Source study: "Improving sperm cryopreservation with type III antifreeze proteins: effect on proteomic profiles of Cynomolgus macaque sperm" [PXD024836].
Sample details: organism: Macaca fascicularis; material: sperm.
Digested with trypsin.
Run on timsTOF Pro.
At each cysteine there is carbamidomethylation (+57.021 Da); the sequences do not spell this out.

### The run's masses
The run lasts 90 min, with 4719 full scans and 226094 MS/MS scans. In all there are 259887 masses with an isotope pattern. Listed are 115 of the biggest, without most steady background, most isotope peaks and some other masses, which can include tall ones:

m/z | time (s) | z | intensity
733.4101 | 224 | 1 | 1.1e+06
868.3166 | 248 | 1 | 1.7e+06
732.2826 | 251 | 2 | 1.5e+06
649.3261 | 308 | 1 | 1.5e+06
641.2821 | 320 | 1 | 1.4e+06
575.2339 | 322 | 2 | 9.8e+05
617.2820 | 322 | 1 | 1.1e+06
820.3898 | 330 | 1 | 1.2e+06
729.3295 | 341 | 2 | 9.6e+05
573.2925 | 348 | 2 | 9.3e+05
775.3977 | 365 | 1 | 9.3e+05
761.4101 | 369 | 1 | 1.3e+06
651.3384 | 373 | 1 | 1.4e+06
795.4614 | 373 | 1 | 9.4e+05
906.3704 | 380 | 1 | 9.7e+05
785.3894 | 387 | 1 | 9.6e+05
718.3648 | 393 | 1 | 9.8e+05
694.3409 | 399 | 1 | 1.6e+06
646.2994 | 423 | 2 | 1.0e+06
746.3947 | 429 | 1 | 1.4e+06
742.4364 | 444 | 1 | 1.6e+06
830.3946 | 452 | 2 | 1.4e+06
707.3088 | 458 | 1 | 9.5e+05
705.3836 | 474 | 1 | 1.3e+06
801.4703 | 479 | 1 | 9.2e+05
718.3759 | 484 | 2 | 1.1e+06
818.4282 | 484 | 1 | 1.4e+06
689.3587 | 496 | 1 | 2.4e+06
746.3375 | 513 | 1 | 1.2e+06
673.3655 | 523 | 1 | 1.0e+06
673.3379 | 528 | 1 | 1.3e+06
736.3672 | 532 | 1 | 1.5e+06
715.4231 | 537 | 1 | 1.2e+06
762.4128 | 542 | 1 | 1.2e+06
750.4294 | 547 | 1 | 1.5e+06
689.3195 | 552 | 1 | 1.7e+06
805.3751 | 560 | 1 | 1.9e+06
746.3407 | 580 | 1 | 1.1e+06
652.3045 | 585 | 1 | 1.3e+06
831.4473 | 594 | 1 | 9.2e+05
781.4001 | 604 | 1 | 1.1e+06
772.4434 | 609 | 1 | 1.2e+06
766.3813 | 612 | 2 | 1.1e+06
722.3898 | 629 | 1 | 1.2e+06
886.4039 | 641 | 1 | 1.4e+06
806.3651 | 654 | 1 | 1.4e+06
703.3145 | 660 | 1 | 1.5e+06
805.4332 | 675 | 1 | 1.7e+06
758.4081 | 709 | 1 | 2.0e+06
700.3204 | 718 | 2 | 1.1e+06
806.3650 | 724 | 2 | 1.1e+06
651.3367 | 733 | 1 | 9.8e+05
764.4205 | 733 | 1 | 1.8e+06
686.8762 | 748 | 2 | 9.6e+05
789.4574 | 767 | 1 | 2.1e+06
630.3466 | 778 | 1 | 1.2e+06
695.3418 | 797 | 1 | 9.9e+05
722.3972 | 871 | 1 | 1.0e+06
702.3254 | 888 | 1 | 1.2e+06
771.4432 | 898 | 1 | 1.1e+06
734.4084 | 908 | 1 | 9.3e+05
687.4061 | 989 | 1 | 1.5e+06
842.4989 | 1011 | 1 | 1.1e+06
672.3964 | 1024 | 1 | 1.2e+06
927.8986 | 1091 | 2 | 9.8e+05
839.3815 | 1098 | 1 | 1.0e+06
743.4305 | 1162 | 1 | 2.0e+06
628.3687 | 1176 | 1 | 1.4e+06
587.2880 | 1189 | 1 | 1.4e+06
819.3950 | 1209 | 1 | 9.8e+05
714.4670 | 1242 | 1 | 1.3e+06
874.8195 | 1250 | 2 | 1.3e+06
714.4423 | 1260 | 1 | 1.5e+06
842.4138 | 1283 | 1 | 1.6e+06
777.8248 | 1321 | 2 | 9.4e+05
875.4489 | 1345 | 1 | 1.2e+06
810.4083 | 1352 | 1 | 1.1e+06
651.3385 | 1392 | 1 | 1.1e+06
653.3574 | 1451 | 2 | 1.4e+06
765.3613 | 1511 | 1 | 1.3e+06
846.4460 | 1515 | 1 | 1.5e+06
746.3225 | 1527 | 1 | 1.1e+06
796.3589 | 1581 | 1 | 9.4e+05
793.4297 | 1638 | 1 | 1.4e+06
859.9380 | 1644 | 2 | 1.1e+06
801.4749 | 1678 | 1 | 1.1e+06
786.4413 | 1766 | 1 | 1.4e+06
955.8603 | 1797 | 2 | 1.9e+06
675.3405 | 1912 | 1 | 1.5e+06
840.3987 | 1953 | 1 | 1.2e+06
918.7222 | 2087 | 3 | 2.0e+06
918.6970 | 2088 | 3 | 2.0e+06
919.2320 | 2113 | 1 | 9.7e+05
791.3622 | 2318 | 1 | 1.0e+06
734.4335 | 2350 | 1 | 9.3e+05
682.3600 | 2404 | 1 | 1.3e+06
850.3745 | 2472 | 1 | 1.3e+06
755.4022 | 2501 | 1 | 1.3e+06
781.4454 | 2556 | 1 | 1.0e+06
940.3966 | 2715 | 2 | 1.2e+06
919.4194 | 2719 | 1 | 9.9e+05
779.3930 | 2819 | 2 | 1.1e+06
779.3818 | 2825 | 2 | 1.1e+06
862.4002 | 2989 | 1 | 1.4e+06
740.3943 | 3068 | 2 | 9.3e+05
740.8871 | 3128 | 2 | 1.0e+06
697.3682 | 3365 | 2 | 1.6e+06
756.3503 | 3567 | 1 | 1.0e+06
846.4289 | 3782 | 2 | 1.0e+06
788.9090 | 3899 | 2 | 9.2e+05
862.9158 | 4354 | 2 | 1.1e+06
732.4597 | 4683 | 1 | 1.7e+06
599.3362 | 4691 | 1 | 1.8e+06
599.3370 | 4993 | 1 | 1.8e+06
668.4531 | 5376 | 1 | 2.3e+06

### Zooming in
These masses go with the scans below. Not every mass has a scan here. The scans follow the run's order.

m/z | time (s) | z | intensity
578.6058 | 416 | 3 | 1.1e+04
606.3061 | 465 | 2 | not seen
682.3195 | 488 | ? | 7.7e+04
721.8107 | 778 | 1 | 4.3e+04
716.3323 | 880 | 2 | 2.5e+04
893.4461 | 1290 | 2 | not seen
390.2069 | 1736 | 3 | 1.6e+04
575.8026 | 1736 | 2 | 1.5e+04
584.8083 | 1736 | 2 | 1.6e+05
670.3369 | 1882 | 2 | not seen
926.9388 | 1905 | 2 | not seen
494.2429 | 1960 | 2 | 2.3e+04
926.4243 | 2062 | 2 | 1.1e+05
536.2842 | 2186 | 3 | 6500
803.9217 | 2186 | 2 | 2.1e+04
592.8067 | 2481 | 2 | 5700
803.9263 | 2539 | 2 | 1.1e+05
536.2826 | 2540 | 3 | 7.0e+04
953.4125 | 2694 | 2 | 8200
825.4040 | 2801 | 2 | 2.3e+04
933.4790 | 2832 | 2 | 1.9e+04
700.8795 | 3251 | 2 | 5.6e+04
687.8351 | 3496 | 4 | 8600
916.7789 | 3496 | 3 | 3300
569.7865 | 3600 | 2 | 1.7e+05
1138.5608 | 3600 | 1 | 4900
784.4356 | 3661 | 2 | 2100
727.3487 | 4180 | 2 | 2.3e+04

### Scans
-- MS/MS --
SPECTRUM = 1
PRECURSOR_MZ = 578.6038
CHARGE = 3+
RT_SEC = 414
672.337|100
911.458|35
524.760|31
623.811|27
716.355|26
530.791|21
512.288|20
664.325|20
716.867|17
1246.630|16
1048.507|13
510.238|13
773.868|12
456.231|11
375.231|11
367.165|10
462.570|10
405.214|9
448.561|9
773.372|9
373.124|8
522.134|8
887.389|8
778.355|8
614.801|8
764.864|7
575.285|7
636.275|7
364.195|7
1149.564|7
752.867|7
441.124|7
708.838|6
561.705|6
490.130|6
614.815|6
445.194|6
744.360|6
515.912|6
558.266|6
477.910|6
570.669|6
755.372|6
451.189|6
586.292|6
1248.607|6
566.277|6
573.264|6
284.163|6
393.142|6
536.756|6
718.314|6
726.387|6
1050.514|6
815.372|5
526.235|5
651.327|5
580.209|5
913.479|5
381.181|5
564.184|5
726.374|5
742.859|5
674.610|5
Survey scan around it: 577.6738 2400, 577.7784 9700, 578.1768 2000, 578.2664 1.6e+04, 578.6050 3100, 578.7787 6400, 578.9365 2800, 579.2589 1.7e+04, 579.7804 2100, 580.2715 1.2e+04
Peaks accounted for:
375.231 → y3+
512.288 → y4+
726.387 → y6+
911.458 → y8+
456.231 → y8++
524.760 → y9++
1149.564 → y10+
575.285 → y10++
623.811 → y11++
672.337 → y12++
773.372 → y14++
515.912 → y14+++
566.277 → y10-H2O++
614.801 → y11-H2O++
815.372 → y15-NH3++
773.868 → y14++ 13C
Likeliest peptide: STDSPPTHGQDVHVTR
Confidence: confident, 99%

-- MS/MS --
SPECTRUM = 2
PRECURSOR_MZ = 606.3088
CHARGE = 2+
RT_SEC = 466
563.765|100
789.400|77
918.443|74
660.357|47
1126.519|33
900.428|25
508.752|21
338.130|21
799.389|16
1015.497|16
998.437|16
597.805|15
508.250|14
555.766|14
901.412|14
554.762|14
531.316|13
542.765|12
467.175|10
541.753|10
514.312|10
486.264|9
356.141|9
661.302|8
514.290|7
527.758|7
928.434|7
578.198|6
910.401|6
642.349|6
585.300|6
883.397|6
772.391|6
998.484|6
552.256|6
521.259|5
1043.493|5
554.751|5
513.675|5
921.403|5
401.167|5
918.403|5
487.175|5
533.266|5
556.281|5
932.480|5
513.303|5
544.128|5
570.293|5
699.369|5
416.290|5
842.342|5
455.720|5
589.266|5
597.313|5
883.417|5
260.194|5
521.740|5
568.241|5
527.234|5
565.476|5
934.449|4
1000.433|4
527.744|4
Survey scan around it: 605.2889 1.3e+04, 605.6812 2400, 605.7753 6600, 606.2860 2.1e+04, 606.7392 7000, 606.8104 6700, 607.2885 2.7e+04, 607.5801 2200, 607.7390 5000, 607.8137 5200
Peaks accounted for:
260.194 → y2+
416.290 → y3+
531.316 → y4+
660.357 → y5+
789.400 → y6+
918.443 → y7+
1015.497 → y8+
508.250 → y8++
552.256 → b5+
533.266 → b9++
513.303 → y4-H2O+
514.290 → y4-NH3+
642.349 → y5-H2O+
772.391 → y6-NH3+
900.428 → y7-H2O+
901.412 → y7-NH3+
998.484 → y8-NH3+
597.313 → p-H2O++
597.805 → p-NH3++
338.130 → internal PEE-H2O
356.141 → internal PEE
Likeliest peptide: LT[-18.0106]PEEEDRLK
Confidence: fairly confident, 90%

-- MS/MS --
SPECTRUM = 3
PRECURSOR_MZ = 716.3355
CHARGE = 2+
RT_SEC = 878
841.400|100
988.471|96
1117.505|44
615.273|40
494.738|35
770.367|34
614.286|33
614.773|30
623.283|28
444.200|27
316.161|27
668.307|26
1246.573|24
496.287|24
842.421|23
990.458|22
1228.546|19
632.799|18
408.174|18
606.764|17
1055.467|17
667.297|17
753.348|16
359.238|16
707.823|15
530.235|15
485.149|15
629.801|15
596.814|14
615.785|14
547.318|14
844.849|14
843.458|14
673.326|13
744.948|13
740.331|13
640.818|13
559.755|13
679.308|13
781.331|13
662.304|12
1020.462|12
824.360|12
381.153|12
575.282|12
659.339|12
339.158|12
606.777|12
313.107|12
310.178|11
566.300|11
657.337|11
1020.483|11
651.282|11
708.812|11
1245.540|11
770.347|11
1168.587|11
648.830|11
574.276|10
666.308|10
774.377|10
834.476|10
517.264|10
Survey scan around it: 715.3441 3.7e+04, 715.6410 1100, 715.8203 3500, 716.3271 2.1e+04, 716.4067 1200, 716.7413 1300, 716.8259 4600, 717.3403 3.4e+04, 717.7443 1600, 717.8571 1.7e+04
Peaks accounted for:
359.238 → y3+
496.287 → y4+
770.367 → y6+
841.400 → y7+
988.471 → y8+
494.738 → y8++
1117.505 → y9+
623.283 → y10++
444.200 → b4+
662.304 → b6+
753.348 → y6-NH3+
824.360 → y7-NH3+
1228.546 → y10-NH3+
614.286 → y10-H2O++
614.773 → y10-NH3++
707.823 → p-NH3++
615.273 → y10-NH3++ 13C
Likeliest peptide: SVQEFANCHLAR
Confidence: confident, 99%

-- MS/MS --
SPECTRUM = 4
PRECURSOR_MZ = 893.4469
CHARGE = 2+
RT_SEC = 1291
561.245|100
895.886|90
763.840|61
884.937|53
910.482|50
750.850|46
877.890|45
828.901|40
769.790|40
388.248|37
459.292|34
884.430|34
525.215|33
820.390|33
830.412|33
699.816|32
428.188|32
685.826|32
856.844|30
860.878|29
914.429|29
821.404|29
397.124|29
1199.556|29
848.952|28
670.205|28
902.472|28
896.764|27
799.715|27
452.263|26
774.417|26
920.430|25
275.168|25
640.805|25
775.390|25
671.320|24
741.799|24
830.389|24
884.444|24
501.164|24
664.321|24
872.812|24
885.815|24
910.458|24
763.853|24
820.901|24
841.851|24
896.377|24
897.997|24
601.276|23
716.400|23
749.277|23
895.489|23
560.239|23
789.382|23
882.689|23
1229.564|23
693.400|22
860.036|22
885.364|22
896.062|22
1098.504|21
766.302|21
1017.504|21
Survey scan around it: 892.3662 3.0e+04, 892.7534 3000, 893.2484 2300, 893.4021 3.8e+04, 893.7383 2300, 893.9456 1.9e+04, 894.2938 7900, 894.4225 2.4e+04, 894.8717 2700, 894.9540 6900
Peaks accounted for:
388.248 → y4+
459.292 → y5+
716.400 → y8+
910.482 → b8+
1199.556 → b10+
664.321 → b12++
699.816 → b13++
763.853 → b15++
820.390 → b16++
884.444 → p-H2O++
884.937 → p-NH3++
Likeliest peptide: PPVPRPEHCEGAAAGLK
Confidence: tentative, 60%

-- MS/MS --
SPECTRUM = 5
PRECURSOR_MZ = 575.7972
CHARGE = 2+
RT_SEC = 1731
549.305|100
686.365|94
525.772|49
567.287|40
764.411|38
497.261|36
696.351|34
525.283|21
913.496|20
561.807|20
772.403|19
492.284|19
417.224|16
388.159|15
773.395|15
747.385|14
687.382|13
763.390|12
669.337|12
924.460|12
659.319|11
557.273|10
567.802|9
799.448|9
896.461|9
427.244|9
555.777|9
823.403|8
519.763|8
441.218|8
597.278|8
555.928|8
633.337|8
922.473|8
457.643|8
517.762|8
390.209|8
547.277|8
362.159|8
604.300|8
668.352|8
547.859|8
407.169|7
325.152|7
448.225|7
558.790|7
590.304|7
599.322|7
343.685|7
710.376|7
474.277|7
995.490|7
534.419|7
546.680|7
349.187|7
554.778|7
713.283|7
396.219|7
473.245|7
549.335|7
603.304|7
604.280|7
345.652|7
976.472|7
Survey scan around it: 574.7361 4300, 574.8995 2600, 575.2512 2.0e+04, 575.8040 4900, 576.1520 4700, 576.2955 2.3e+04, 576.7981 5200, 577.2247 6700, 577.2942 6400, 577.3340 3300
Peaks accounted for:
492.284 → y4+
549.305 → y5+
686.365 → y6+
343.685 → y6++
799.448 → y7+
913.496 → y8+
659.319 → b7+
772.403 → b8+
976.472 → b10+
474.277 → y4-H2O+
669.337 → y6-NH3+
896.461 → y8-NH3+
497.261 → y9-NH3++
525.772 → y10-NH3++
567.287 → p-NH3++
Likeliest peptide: T[-18.0106]GPNLHGLFGR
Confidence: tentative, 60%

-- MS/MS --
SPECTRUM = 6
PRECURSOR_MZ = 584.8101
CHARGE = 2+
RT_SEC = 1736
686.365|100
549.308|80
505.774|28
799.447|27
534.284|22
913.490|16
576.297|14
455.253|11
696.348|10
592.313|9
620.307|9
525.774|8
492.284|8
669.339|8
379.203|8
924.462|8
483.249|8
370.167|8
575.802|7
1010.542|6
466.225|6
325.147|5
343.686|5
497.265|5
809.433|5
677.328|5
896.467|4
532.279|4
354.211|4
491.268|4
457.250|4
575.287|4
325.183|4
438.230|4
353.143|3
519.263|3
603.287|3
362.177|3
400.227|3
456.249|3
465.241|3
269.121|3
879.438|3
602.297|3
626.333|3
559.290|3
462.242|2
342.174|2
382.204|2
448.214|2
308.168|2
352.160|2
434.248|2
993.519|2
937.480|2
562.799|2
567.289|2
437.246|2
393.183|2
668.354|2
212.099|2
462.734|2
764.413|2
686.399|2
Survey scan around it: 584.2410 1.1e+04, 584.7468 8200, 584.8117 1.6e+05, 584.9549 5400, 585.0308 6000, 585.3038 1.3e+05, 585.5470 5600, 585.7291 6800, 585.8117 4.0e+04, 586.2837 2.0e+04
Peaks accounted for:
379.203 → y3+
492.284 → y4+
549.308 → y5+
686.365 → y6+
343.686 → y6++
799.447 → y7+
400.227 → y7++
913.490 → y8+
457.250 → y8++
1010.542 → y9+
505.774 → y9++
534.284 → y10++
370.167 → b4+
483.249 → b5+
620.307 → b6+
677.328 → b7+
937.480 → b9+
362.177 → y3-NH3+
532.279 → y5-NH3+
669.339 → y6-NH3+
896.467 → y8-NH3+
993.519 → y9-NH3+
497.265 → y9-NH3++
525.774 → y10-NH3++
352.160 → b4-H2O+
353.143 → b4-NH3+
465.241 → b5-H2O+
466.225 → b5-NH3+
602.297 → b6-H2O+
603.287 → b6-NH3+
342.174 → a4+
455.253 → a5+
592.313 → a6+
575.802 → p-H2O++
576.297 → p-NH3++
212.099 → internal PN
269.121 → internal GPN
308.168 → internal LHG
325.183 → internal PNL
382.204 → internal GPNL
462.242 → internal PNLH
519.263 → internal PNLHG
Likeliest peptide: TGPNLHGLFGR
Confidence: confident, 99%

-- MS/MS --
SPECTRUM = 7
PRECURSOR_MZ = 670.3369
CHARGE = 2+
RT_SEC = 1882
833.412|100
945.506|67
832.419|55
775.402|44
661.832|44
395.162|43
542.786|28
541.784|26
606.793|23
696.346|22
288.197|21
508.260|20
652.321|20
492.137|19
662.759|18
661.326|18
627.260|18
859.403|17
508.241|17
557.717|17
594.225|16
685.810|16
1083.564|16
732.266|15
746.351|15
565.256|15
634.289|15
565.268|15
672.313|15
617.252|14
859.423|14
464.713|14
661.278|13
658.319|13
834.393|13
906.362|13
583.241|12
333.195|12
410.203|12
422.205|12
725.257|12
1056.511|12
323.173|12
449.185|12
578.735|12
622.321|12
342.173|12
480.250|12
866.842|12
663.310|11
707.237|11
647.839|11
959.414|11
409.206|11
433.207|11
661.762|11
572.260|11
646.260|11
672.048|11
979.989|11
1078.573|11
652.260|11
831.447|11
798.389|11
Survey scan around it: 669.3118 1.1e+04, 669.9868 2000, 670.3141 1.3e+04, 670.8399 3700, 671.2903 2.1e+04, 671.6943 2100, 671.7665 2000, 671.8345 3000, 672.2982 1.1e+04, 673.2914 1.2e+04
Peaks accounted for:
775.402 → y6+
832.419 → y7+
945.506 → y8+
541.784 → y9++
395.162 → b3+
508.241 → b4+
565.268 → b5+
480.250 → a4+
661.326 → p-H2O++
Likeliest peptide: EQHLGPQFVER
Confidence: leaning, 75%

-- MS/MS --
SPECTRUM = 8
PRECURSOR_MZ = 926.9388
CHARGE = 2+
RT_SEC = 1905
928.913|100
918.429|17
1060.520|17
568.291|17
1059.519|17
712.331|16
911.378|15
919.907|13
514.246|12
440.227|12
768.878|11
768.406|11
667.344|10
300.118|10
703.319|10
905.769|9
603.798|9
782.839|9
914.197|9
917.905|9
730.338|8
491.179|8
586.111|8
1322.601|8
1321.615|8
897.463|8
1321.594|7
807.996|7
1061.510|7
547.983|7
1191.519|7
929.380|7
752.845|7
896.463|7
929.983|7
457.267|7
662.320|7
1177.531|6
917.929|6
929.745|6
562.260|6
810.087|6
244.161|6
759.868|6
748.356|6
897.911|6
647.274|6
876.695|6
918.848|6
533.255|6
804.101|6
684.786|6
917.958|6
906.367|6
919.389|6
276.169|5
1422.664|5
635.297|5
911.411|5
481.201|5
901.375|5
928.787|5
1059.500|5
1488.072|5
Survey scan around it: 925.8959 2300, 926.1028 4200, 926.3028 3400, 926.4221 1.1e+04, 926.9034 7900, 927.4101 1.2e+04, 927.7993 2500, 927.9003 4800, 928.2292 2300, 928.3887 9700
Peaks accounted for:
568.291 → y4+
768.406 → y6+
896.463 → y7+
1059.519 → y8+
603.798 → y9++
1321.615 → y10+
1422.664 → y11+
703.319 → y11-NH3++
759.868 → y12-NH3++
300.118 → b3-H2O+
514.246 → b5-H2O+
917.929 → p-H2O++
918.429 → p-NH3++
1060.520 → y8+ 13C
Likeliest peptide: STELTN[+0.9840]FYQTVQQHR
Confidence: fairly confident, 90%

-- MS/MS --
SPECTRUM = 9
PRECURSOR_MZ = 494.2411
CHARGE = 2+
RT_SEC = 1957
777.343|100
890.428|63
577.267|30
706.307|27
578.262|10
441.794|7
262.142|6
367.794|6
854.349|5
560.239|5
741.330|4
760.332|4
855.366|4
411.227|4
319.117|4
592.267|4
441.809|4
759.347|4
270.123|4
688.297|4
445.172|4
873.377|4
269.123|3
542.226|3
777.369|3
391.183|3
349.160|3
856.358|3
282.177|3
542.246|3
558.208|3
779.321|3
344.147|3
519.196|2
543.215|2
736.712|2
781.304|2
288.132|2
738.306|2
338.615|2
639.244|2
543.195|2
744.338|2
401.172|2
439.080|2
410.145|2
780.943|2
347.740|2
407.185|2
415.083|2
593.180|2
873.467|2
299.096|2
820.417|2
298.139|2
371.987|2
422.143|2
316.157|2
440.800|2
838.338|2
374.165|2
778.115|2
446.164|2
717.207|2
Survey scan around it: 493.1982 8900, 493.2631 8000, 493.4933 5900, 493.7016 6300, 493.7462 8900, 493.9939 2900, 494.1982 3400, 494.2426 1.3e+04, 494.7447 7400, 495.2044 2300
Peaks accounted for:
577.267 → y4+
706.307 → y5+
777.343 → y6+
890.428 → y7+
282.177 → b3+
374.165 → y3-NH3+
560.239 → y4-NH3+
688.297 → y5-H2O+
Likeliest peptide: PLAEWESR
Confidence: confident, 99%

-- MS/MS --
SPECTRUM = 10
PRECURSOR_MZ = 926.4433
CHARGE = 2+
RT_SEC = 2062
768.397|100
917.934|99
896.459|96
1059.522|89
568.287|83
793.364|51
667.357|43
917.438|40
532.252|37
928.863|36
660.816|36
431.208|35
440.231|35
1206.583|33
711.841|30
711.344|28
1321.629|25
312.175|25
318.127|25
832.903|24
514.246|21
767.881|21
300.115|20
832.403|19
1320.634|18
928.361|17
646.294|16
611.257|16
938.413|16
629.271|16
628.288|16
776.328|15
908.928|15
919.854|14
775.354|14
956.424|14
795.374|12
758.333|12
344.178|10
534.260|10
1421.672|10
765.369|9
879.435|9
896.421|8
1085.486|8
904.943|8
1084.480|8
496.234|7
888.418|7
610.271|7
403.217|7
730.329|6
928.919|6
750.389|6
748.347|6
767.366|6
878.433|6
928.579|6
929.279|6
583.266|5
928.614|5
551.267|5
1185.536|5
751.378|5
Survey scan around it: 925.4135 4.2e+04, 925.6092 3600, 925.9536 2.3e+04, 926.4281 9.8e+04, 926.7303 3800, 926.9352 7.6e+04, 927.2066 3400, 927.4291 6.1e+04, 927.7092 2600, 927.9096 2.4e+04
Compared with scan 8, the neutral mass is about 0.99 Da lighter. Recurring here: scan 8's y4+, y6+, y7+ and y8+. Shifted by that mass: scan 8's y10+ to 1320.634, y11+ to 1421.672.
Peaks accounted for:
312.175 → y2+
440.231 → y3+
568.287 → y4+
667.357 → y5+
768.397 → y6+
896.459 → y7+
1059.522 → y8+
1206.583 → y9+
1320.634 → y10+
660.816 → y10++
1421.672 → y11+
711.344 → y11++
767.881 → y12++
832.403 → y13++
318.127 → b3+
431.208 → b4+
532.252 → b5+
646.294 → b6+
793.364 → b7+
956.424 → b8+
1084.480 → b9+
1185.536 → b10+
551.267 → y4-NH3+
750.389 → y6-H2O+
751.378 → y6-NH3+
879.435 → y7-NH3+
300.115 → b3-H2O+
514.246 → b5-H2O+
628.288 → b6-H2O+
629.271 → b6-NH3+
775.354 → b7-H2O+
776.328 → b7-NH3+
938.413 → b8-H2O+
765.369 → a7+
917.438 → p-H2O++
917.934 → p-NH3++
344.178 → internal TEL
711.841 → y11++ 13C
832.903 → y13++ 13C
1085.486 → b9+ 13C
1321.629 → y10+ 13C
Likeliest peptide: STELTNFYQTVQQHR
Confidence: confident, 99%

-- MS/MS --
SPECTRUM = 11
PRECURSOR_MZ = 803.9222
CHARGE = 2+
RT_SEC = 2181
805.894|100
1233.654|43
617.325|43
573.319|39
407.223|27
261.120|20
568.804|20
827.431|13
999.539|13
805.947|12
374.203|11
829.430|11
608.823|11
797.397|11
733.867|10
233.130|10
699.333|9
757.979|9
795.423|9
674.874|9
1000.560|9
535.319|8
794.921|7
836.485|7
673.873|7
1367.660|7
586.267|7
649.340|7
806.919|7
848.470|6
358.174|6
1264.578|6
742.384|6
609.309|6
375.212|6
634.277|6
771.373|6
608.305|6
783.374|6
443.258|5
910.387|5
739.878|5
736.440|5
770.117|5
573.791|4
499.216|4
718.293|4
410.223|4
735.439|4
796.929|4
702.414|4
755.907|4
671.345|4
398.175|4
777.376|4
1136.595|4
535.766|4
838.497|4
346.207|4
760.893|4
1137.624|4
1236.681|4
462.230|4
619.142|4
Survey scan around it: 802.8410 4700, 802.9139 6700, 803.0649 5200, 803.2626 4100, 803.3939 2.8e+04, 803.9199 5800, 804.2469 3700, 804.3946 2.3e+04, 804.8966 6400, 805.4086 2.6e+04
Peaks accounted for:
407.223 → y3+
535.319 → y4+
735.439 → y6+
836.485 → y7+
999.539 → y8+
1136.595 → y9+
568.804 → y9++
1233.654 → y10+
617.325 → y10++
673.873 → y11++
261.120 → b2+
374.203 → b3+
608.305 → b5+
771.373 → b6+
649.340 → b11++
410.223 → y7-NH3++
608.823 → y10-NH3++
233.130 → a2+
346.207 → a3+
794.921 → p-H2O++
795.423 → p-NH3++
398.175 → internal PHY
699.333 → internal PHYTSL
Likeliest peptide: PYIPHYTSLKPYK
Confidence: confident, 99%

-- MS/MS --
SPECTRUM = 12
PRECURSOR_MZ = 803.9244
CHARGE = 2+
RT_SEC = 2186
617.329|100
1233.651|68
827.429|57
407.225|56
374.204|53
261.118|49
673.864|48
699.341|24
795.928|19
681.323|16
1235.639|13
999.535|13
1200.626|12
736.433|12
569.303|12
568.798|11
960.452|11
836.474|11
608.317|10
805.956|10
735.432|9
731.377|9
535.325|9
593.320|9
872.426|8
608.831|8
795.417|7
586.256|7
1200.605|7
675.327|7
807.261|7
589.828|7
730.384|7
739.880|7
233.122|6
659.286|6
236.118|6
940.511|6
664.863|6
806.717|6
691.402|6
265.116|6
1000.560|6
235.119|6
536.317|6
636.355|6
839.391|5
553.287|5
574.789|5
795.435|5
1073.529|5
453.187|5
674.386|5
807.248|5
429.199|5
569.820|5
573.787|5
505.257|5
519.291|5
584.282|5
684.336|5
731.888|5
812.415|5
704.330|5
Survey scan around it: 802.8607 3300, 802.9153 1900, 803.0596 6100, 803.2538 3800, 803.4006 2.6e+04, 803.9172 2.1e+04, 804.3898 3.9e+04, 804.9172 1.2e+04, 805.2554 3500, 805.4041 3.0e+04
The same precursor as scan 11 and at about the same time. The peaks in common include that scan's y4+, y6+, y7+, y8+, y9++, y10+, y10++ and y11++.
Peaks accounted for:
407.225 → y3+
535.325 → y4+
735.432 → y6+
836.474 → y7+
999.535 → y8+
568.798 → y9++
1233.651 → y10+
617.329 → y10++
673.864 → y11++
261.118 → b2+
374.204 → b3+
608.317 → b5+
872.426 → b7+
1200.626 → b10+
608.831 → y10-NH3++
664.863 → y11-H2O++
233.122 → a2+
795.417 → p-NH3++
265.116 → internal YT
586.256 → internal PHYTS
699.341 → internal PHYTSL
569.303 → y9++ 13C
Likeliest peptide: PYIPHYTSLKPYK
Confidence: confident, 99%

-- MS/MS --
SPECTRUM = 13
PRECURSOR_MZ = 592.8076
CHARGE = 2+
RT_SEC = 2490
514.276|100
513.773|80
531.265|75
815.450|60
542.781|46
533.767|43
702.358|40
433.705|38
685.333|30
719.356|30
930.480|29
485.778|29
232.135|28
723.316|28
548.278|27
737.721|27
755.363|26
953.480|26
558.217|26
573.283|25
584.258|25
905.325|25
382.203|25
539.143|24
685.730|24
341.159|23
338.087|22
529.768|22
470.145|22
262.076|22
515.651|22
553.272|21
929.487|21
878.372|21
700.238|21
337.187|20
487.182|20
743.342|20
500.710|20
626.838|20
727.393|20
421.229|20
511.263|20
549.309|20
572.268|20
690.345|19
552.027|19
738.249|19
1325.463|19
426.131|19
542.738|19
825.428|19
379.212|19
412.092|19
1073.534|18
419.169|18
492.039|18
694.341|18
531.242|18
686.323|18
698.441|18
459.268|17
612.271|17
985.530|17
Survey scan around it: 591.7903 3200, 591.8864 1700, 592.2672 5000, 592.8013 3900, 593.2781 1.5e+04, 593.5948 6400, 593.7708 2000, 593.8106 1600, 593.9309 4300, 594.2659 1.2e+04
Relative to scan 6, the neutral mass is about 15.99 Da heavier. Shared peaks include scan 6's y3+ and y5+. Shifted by that mass, divided by the ion's charge: that scan's b9+ to 953.480, y6+ to 702.358, y7+ to 815.450, y8+ to 929.487, y9++ to 513.773.
Peaks accounted for:
232.135 → y2+
379.212 → y3+
549.309 → y5+
702.358 → y6+
815.450 → y7+
929.487 → y8+
513.773 → y9++
953.480 → b9+
685.333 → y6-NH3+
533.767 → y10-NH3++
514.276 → y9++ 13C
Likeliest peptide: TGPNLH[+15.9949]GLFGR
Confidence: fairly confident, 90%

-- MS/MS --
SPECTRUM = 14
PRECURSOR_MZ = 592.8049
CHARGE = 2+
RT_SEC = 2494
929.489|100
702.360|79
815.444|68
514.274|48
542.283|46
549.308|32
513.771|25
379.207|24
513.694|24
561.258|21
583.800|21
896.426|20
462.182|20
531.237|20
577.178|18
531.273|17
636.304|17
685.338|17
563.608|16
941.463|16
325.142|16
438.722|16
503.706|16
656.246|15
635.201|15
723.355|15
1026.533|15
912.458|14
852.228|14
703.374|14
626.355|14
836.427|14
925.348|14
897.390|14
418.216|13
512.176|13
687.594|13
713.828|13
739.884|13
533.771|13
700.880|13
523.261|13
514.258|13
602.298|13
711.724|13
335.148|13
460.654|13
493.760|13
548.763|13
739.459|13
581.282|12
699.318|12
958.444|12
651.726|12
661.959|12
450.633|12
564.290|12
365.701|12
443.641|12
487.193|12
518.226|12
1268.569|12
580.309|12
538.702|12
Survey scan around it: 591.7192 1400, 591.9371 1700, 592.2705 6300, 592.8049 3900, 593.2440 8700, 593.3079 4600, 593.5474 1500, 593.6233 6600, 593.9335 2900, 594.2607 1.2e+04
The same precursor as scan 13 and at about the same time. Shared peaks include scan 13's y3+, y5+, y6+, y7+, y8+ and y9++.
Peaks accounted for:
379.207 → y3+
549.308 → y5+
702.360 → y6+
815.444 → y7+
929.489 → y8+
1026.533 → y9+
513.771 → y9++
542.283 → y10++
636.304 → b6+
685.338 → y6-NH3+
912.458 → y8-NH3+
533.771 → y10-NH3++
583.800 → p-H2O++
Likeliest peptide: TGPNLH[+15.9949]GLFGR
Confidence: fairly confident, 90%

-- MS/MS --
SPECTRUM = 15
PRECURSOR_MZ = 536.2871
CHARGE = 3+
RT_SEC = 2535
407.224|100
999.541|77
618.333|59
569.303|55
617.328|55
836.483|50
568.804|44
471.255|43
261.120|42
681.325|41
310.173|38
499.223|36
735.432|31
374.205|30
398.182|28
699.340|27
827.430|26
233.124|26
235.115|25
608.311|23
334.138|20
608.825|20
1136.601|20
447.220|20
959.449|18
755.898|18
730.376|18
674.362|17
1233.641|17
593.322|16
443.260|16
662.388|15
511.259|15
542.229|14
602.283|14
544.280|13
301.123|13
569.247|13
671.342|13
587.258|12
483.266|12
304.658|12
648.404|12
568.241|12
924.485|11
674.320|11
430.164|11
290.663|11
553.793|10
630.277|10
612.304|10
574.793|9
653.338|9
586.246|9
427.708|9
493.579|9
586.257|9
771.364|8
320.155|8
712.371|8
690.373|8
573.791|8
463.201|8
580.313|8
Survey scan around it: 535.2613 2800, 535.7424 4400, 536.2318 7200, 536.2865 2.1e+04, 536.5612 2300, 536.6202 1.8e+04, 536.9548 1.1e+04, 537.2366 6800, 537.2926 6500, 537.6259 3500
The same neutral mass as scan 12, in a different charge state, but 6 min later. Recurring here: scan 12's b5+, y3+, y6+, y7+, y8+, y9++, y10+ and y10++.
Peaks accounted for:
310.173 → y2+
407.224 → y3+
648.404 → y5+
735.432 → y6+
836.483 → y7+
999.541 → y8+
1136.601 → y9+
568.804 → y9++
1233.641 → y10+
617.328 → y10++
261.120 → b2+
374.205 → b3+
471.255 → b4+
608.311 → b5+
304.658 → b5++
771.364 → b6+
959.449 → b8+
608.825 → y10-NH3++
427.708 → b7-H2O++
233.124 → a2+
443.260 → a4+
235.115 → internal PH
499.223 → internal PHYT
511.259 → internal YIPH
586.257 → internal PHYTS
699.340 → internal PHYTSL
569.303 → y9++ 13C
Likeliest peptide: PYIPHYTSLKPYK
Confidence: confident, 99%

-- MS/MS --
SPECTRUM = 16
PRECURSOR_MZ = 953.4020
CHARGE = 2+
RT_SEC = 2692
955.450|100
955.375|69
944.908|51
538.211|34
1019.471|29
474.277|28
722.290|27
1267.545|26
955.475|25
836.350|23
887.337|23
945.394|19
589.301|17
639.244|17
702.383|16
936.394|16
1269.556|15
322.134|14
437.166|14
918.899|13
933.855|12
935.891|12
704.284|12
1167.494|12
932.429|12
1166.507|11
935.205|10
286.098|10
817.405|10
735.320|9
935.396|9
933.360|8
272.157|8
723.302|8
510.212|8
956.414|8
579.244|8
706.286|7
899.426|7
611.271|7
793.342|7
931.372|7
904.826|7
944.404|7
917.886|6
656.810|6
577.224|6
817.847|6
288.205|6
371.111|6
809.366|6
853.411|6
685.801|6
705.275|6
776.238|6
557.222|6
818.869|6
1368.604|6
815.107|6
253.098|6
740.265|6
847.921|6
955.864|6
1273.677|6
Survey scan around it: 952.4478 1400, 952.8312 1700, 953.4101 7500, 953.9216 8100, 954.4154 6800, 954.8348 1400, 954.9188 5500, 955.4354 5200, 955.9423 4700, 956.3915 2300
Peaks accounted for:
288.205 → y2+
474.277 → y3+
589.301 → y4+
702.383 → y5+
817.405 → y6+
932.429 → y7+
1019.471 → y8+
1166.507 → y9+
1267.545 → y10+
1368.604 → y11+
735.320 → y12++
836.350 → y14++
917.886 → y15++
322.134 → b3+
437.166 → b4+
538.211 → b5+
639.244 → b6+
887.337 → b8+
722.290 → b7-H2O+
510.212 → a5+
944.404 → p-H2O++
944.908 → p-NH3++
Likeliest peptide: AYSDTTTM[+15.9949]SDDIDWLR
Confidence: confident, 99%

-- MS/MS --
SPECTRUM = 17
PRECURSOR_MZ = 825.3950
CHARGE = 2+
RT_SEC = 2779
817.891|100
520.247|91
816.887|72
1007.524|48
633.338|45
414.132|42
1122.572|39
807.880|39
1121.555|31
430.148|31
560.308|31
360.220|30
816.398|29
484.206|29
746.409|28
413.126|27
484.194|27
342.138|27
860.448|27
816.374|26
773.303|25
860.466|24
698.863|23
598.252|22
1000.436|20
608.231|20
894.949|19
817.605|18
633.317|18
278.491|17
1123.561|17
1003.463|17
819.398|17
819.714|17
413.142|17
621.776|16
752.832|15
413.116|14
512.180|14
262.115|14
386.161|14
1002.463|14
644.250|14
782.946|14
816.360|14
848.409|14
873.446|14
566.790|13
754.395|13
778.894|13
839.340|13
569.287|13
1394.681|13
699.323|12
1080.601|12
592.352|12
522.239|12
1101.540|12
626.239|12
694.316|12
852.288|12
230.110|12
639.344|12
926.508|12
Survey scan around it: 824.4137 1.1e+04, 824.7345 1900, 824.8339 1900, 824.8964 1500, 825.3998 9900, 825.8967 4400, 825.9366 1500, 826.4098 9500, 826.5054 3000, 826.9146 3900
Peaks accounted for:
360.220 → y3+
520.247 → y4+
633.338 → y5+
746.409 → y6+
860.466 → y7+
1007.524 → y8+
1121.555 → y9+
430.148 → b4+
413.126 → b4-NH3+
626.239 → b6-NH3+
773.303 → b7-NH3+
1000.436 → b9-NH3+
230.110 → a2+
816.398 → p-H2O++
816.887 → p-NH3++
386.161 → internal GDVN
Likeliest peptide: QEGDVNFNLICNVK
Confidence: confident, 99%

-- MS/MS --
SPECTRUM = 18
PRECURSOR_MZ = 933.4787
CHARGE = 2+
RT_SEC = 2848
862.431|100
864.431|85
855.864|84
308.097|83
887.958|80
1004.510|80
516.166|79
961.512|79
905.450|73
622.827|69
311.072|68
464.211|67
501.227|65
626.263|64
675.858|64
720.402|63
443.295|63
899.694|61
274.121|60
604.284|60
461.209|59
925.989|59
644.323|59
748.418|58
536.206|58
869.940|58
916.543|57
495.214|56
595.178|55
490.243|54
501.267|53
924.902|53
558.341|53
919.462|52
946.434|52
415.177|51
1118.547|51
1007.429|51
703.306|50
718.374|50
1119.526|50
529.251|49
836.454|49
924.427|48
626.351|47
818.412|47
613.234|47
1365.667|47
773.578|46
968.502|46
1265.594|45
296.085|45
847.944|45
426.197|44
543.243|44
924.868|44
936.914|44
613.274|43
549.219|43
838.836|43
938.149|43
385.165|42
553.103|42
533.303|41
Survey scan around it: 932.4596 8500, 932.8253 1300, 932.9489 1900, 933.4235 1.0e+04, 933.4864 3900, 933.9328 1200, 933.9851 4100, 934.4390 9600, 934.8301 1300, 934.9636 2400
Peaks accounted for:
490.243 → y4+
604.284 → y5+
818.412 → y7+
905.450 → y8+
1004.510 → y9+
1119.526 → y10+
1365.667 → y12+
862.431 → b7+
622.827 → b11-H2O++
Likeliest peptide: KVICFVDVSTLNVEDK
Confidence: fairly confident, 90%

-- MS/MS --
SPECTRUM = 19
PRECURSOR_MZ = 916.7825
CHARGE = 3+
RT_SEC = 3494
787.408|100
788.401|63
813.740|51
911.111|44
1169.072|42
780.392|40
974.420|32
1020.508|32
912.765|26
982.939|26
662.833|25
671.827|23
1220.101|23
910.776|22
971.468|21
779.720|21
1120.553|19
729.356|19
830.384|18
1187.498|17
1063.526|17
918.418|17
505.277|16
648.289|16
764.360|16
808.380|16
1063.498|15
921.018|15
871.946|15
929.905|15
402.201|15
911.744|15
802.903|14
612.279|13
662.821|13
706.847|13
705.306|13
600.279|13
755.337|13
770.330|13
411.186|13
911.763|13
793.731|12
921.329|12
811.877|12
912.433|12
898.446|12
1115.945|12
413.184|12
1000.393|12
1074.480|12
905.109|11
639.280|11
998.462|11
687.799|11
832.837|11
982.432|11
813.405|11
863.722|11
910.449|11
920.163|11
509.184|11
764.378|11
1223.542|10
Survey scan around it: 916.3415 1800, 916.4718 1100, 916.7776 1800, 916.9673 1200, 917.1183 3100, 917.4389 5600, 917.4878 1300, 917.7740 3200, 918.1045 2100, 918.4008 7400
Peaks accounted for:
802.903 → y13++
1020.508 → y17++
1120.553 → y19++
1169.072 → y20++
779.720 → y20+++
813.405 → y21+++
808.380 → b7+
811.877 → b14-H2O++
910.776 → p-H2O+++
911.111 → p-NH3+++
Likeliest peptide: YFTPAEVAQHNRPEDLWVSYLGR
Confidence: tentative, 60%

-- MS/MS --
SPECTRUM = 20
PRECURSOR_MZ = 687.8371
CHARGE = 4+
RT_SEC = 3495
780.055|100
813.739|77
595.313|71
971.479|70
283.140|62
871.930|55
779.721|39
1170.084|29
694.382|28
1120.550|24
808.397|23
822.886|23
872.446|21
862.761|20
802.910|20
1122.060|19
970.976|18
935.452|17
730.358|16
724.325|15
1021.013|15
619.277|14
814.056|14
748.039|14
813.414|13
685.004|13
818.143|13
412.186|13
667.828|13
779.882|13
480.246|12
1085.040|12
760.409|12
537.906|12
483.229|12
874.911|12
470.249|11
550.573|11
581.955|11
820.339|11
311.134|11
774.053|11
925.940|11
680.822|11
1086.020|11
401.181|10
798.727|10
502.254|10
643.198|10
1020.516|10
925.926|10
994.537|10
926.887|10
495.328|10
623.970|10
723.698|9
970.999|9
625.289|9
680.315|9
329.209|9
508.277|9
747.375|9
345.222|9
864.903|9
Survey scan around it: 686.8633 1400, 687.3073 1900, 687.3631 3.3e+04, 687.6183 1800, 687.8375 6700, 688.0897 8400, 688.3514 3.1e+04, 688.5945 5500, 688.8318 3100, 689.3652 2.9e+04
Peaks accounted for:
345.222 → y3+
508.277 → y4+
595.313 → y5+
694.382 → y6+
667.828 → y11++
802.910 → y13++
935.452 → y15++
623.970 → y15+++
970.999 → y16++
1020.516 → y17++
1085.040 → y18++
723.698 → y18+++
1120.550 → y19++
747.375 → y19+++
779.721 → y20+++
813.414 → y21+++
311.134 → b2+
412.186 → b3+
808.397 → b7+
925.940 → b16-H2O++
283.140 → a2+
780.055 → y20+++ 13C
1021.013 → y17++ 13C
Likeliest peptide: YFTPAEVAQHNRPEDLWVSYLGR
Confidence: confident, 99%

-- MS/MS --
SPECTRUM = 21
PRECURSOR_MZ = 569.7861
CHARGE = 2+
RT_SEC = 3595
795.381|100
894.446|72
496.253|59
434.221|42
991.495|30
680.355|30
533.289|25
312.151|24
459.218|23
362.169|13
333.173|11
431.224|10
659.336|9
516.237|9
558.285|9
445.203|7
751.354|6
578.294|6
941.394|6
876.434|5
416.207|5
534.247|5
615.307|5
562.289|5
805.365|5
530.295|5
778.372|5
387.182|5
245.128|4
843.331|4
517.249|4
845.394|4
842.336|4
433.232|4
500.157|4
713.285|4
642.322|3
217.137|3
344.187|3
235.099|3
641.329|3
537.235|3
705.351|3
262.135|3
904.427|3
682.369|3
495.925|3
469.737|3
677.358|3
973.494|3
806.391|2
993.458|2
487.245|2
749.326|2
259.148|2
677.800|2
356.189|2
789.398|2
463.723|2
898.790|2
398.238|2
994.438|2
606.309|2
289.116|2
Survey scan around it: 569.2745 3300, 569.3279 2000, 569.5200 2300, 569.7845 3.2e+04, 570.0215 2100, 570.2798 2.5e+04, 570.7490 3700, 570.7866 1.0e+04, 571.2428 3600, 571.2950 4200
Peaks accounted for:
262.135 → y2+
333.173 → y3+
434.221 → y4+
533.289 → y5+
680.355 → y6+
795.381 → y7+
894.446 → y8+
991.495 → y9+
496.253 → y9++
245.128 → b2+
344.187 → b3+
459.218 → b4+
705.351 → b6+
806.391 → b7+
416.207 → y4-H2O+
876.434 → y8-H2O+
973.494 → y9-H2O+
487.245 → y9-H2O++
431.224 → a4+
677.358 → a6+
312.151 → internal PVD
362.169 → internal VDF
387.182 → internal VTAD
558.285 → internal PVDFV
659.336 → internal PVDFVT
Likeliest peptide: FPVDFVTADK
Confidence: confident, 99%

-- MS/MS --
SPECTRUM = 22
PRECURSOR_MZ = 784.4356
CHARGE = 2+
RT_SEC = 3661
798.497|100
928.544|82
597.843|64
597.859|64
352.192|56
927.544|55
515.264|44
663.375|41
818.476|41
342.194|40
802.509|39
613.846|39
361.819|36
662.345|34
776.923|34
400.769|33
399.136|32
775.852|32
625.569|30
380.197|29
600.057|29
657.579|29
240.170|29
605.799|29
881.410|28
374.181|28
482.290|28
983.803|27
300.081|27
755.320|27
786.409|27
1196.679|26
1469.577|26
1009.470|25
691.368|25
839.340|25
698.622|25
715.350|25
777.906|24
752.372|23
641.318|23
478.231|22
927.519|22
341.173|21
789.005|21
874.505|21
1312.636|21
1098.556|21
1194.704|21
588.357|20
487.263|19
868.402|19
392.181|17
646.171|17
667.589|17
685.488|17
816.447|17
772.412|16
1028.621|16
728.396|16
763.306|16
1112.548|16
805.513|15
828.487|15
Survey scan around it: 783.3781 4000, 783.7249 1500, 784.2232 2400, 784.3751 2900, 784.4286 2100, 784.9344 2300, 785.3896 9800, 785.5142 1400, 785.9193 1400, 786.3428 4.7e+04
Peaks accounted for:
798.497 → y7+
927.544 → y8+
1194.704 → y11+
597.859 → y11++
374.181 → b3+
752.372 → b7-H2O+
Likeliest peptide: LMEPAVEPLTQVLK
Confidence: tentative, 60%

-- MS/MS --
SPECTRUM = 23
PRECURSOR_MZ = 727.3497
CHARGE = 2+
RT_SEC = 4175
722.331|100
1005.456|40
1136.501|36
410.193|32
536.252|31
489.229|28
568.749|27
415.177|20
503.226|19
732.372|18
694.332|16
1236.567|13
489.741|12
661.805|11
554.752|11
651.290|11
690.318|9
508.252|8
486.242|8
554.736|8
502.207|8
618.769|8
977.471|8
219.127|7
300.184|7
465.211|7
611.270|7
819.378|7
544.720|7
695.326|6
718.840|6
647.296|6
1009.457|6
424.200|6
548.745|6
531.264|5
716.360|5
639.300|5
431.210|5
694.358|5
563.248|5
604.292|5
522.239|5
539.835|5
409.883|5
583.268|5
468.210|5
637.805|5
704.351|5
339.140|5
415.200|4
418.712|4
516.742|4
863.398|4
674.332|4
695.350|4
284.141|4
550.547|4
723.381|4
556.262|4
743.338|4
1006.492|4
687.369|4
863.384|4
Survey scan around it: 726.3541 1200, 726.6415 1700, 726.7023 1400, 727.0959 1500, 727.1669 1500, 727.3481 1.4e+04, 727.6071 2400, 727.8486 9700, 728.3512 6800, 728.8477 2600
Peaks accounted for:
732.372 → y6+
465.211 → b5+
536.252 → b6+
722.331 → b7+
819.378 → b8+
410.193 → b8++
1005.456 → b9+
503.226 → b9++
1136.501 → b10+
568.749 → b10++
661.805 → b12++
300.184 → y3-H2O+
583.268 → y10-H2O++
647.296 → y11-H2O++
694.332 → a7+
718.840 → p-NH3++
415.177 → internal PWM
Likeliest peptide: AAQHGAWPWMVSL
Confidence: confident, 99%

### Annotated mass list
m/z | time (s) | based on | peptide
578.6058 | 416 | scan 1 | STDSPPTHGQDVHVTR
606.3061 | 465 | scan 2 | LT[-18.0106]PEEEDRLK
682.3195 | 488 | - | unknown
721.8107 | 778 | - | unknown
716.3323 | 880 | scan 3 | SVQEFANCHLAR
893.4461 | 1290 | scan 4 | PPVPRPEHCEGAAAGLK (uncertain)
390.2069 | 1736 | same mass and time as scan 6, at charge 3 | TGPNLHGLFGR
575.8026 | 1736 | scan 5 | T[-18.0106]GPNLHGLFGR (uncertain)
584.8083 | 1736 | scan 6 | TGPNLHGLFGR
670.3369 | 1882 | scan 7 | EQHLGPQFVER (uncertain)
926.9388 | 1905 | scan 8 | STELTN[+0.9840]FYQTVQQHR
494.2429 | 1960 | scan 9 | PLAEWESR
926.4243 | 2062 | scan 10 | STELTNFYQTVQQHR
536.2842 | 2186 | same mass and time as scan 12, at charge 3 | PYIPHYTSLKPYK
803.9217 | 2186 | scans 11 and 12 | PYIPHYTSLKPYK
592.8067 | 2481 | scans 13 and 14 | TGPNLH[+15.9949]GLFGR
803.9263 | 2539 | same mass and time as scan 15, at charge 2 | PYIPHYTSLKPYK
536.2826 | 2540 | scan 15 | PYIPHYTSLKPYK
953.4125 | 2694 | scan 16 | AYSDTTTM[+15.9949]SDDIDWLR
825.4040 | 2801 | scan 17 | QEGDVNFNLICNVK
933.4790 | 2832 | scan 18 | KVICFVDVSTLNVEDK
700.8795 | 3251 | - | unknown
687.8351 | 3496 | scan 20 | YFTPAEVAQHNRPEDLWVSYLGR
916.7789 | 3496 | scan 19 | YFTPAEVAQHNRPEDLWVSYLGR (uncertain)
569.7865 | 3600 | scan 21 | FPVDFVTADK
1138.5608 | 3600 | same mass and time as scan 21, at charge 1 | FPVDFVTADK
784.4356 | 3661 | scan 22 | LMEPAVEPLTQVLK (uncertain)
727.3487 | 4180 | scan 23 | AAQHGAWPWMVSL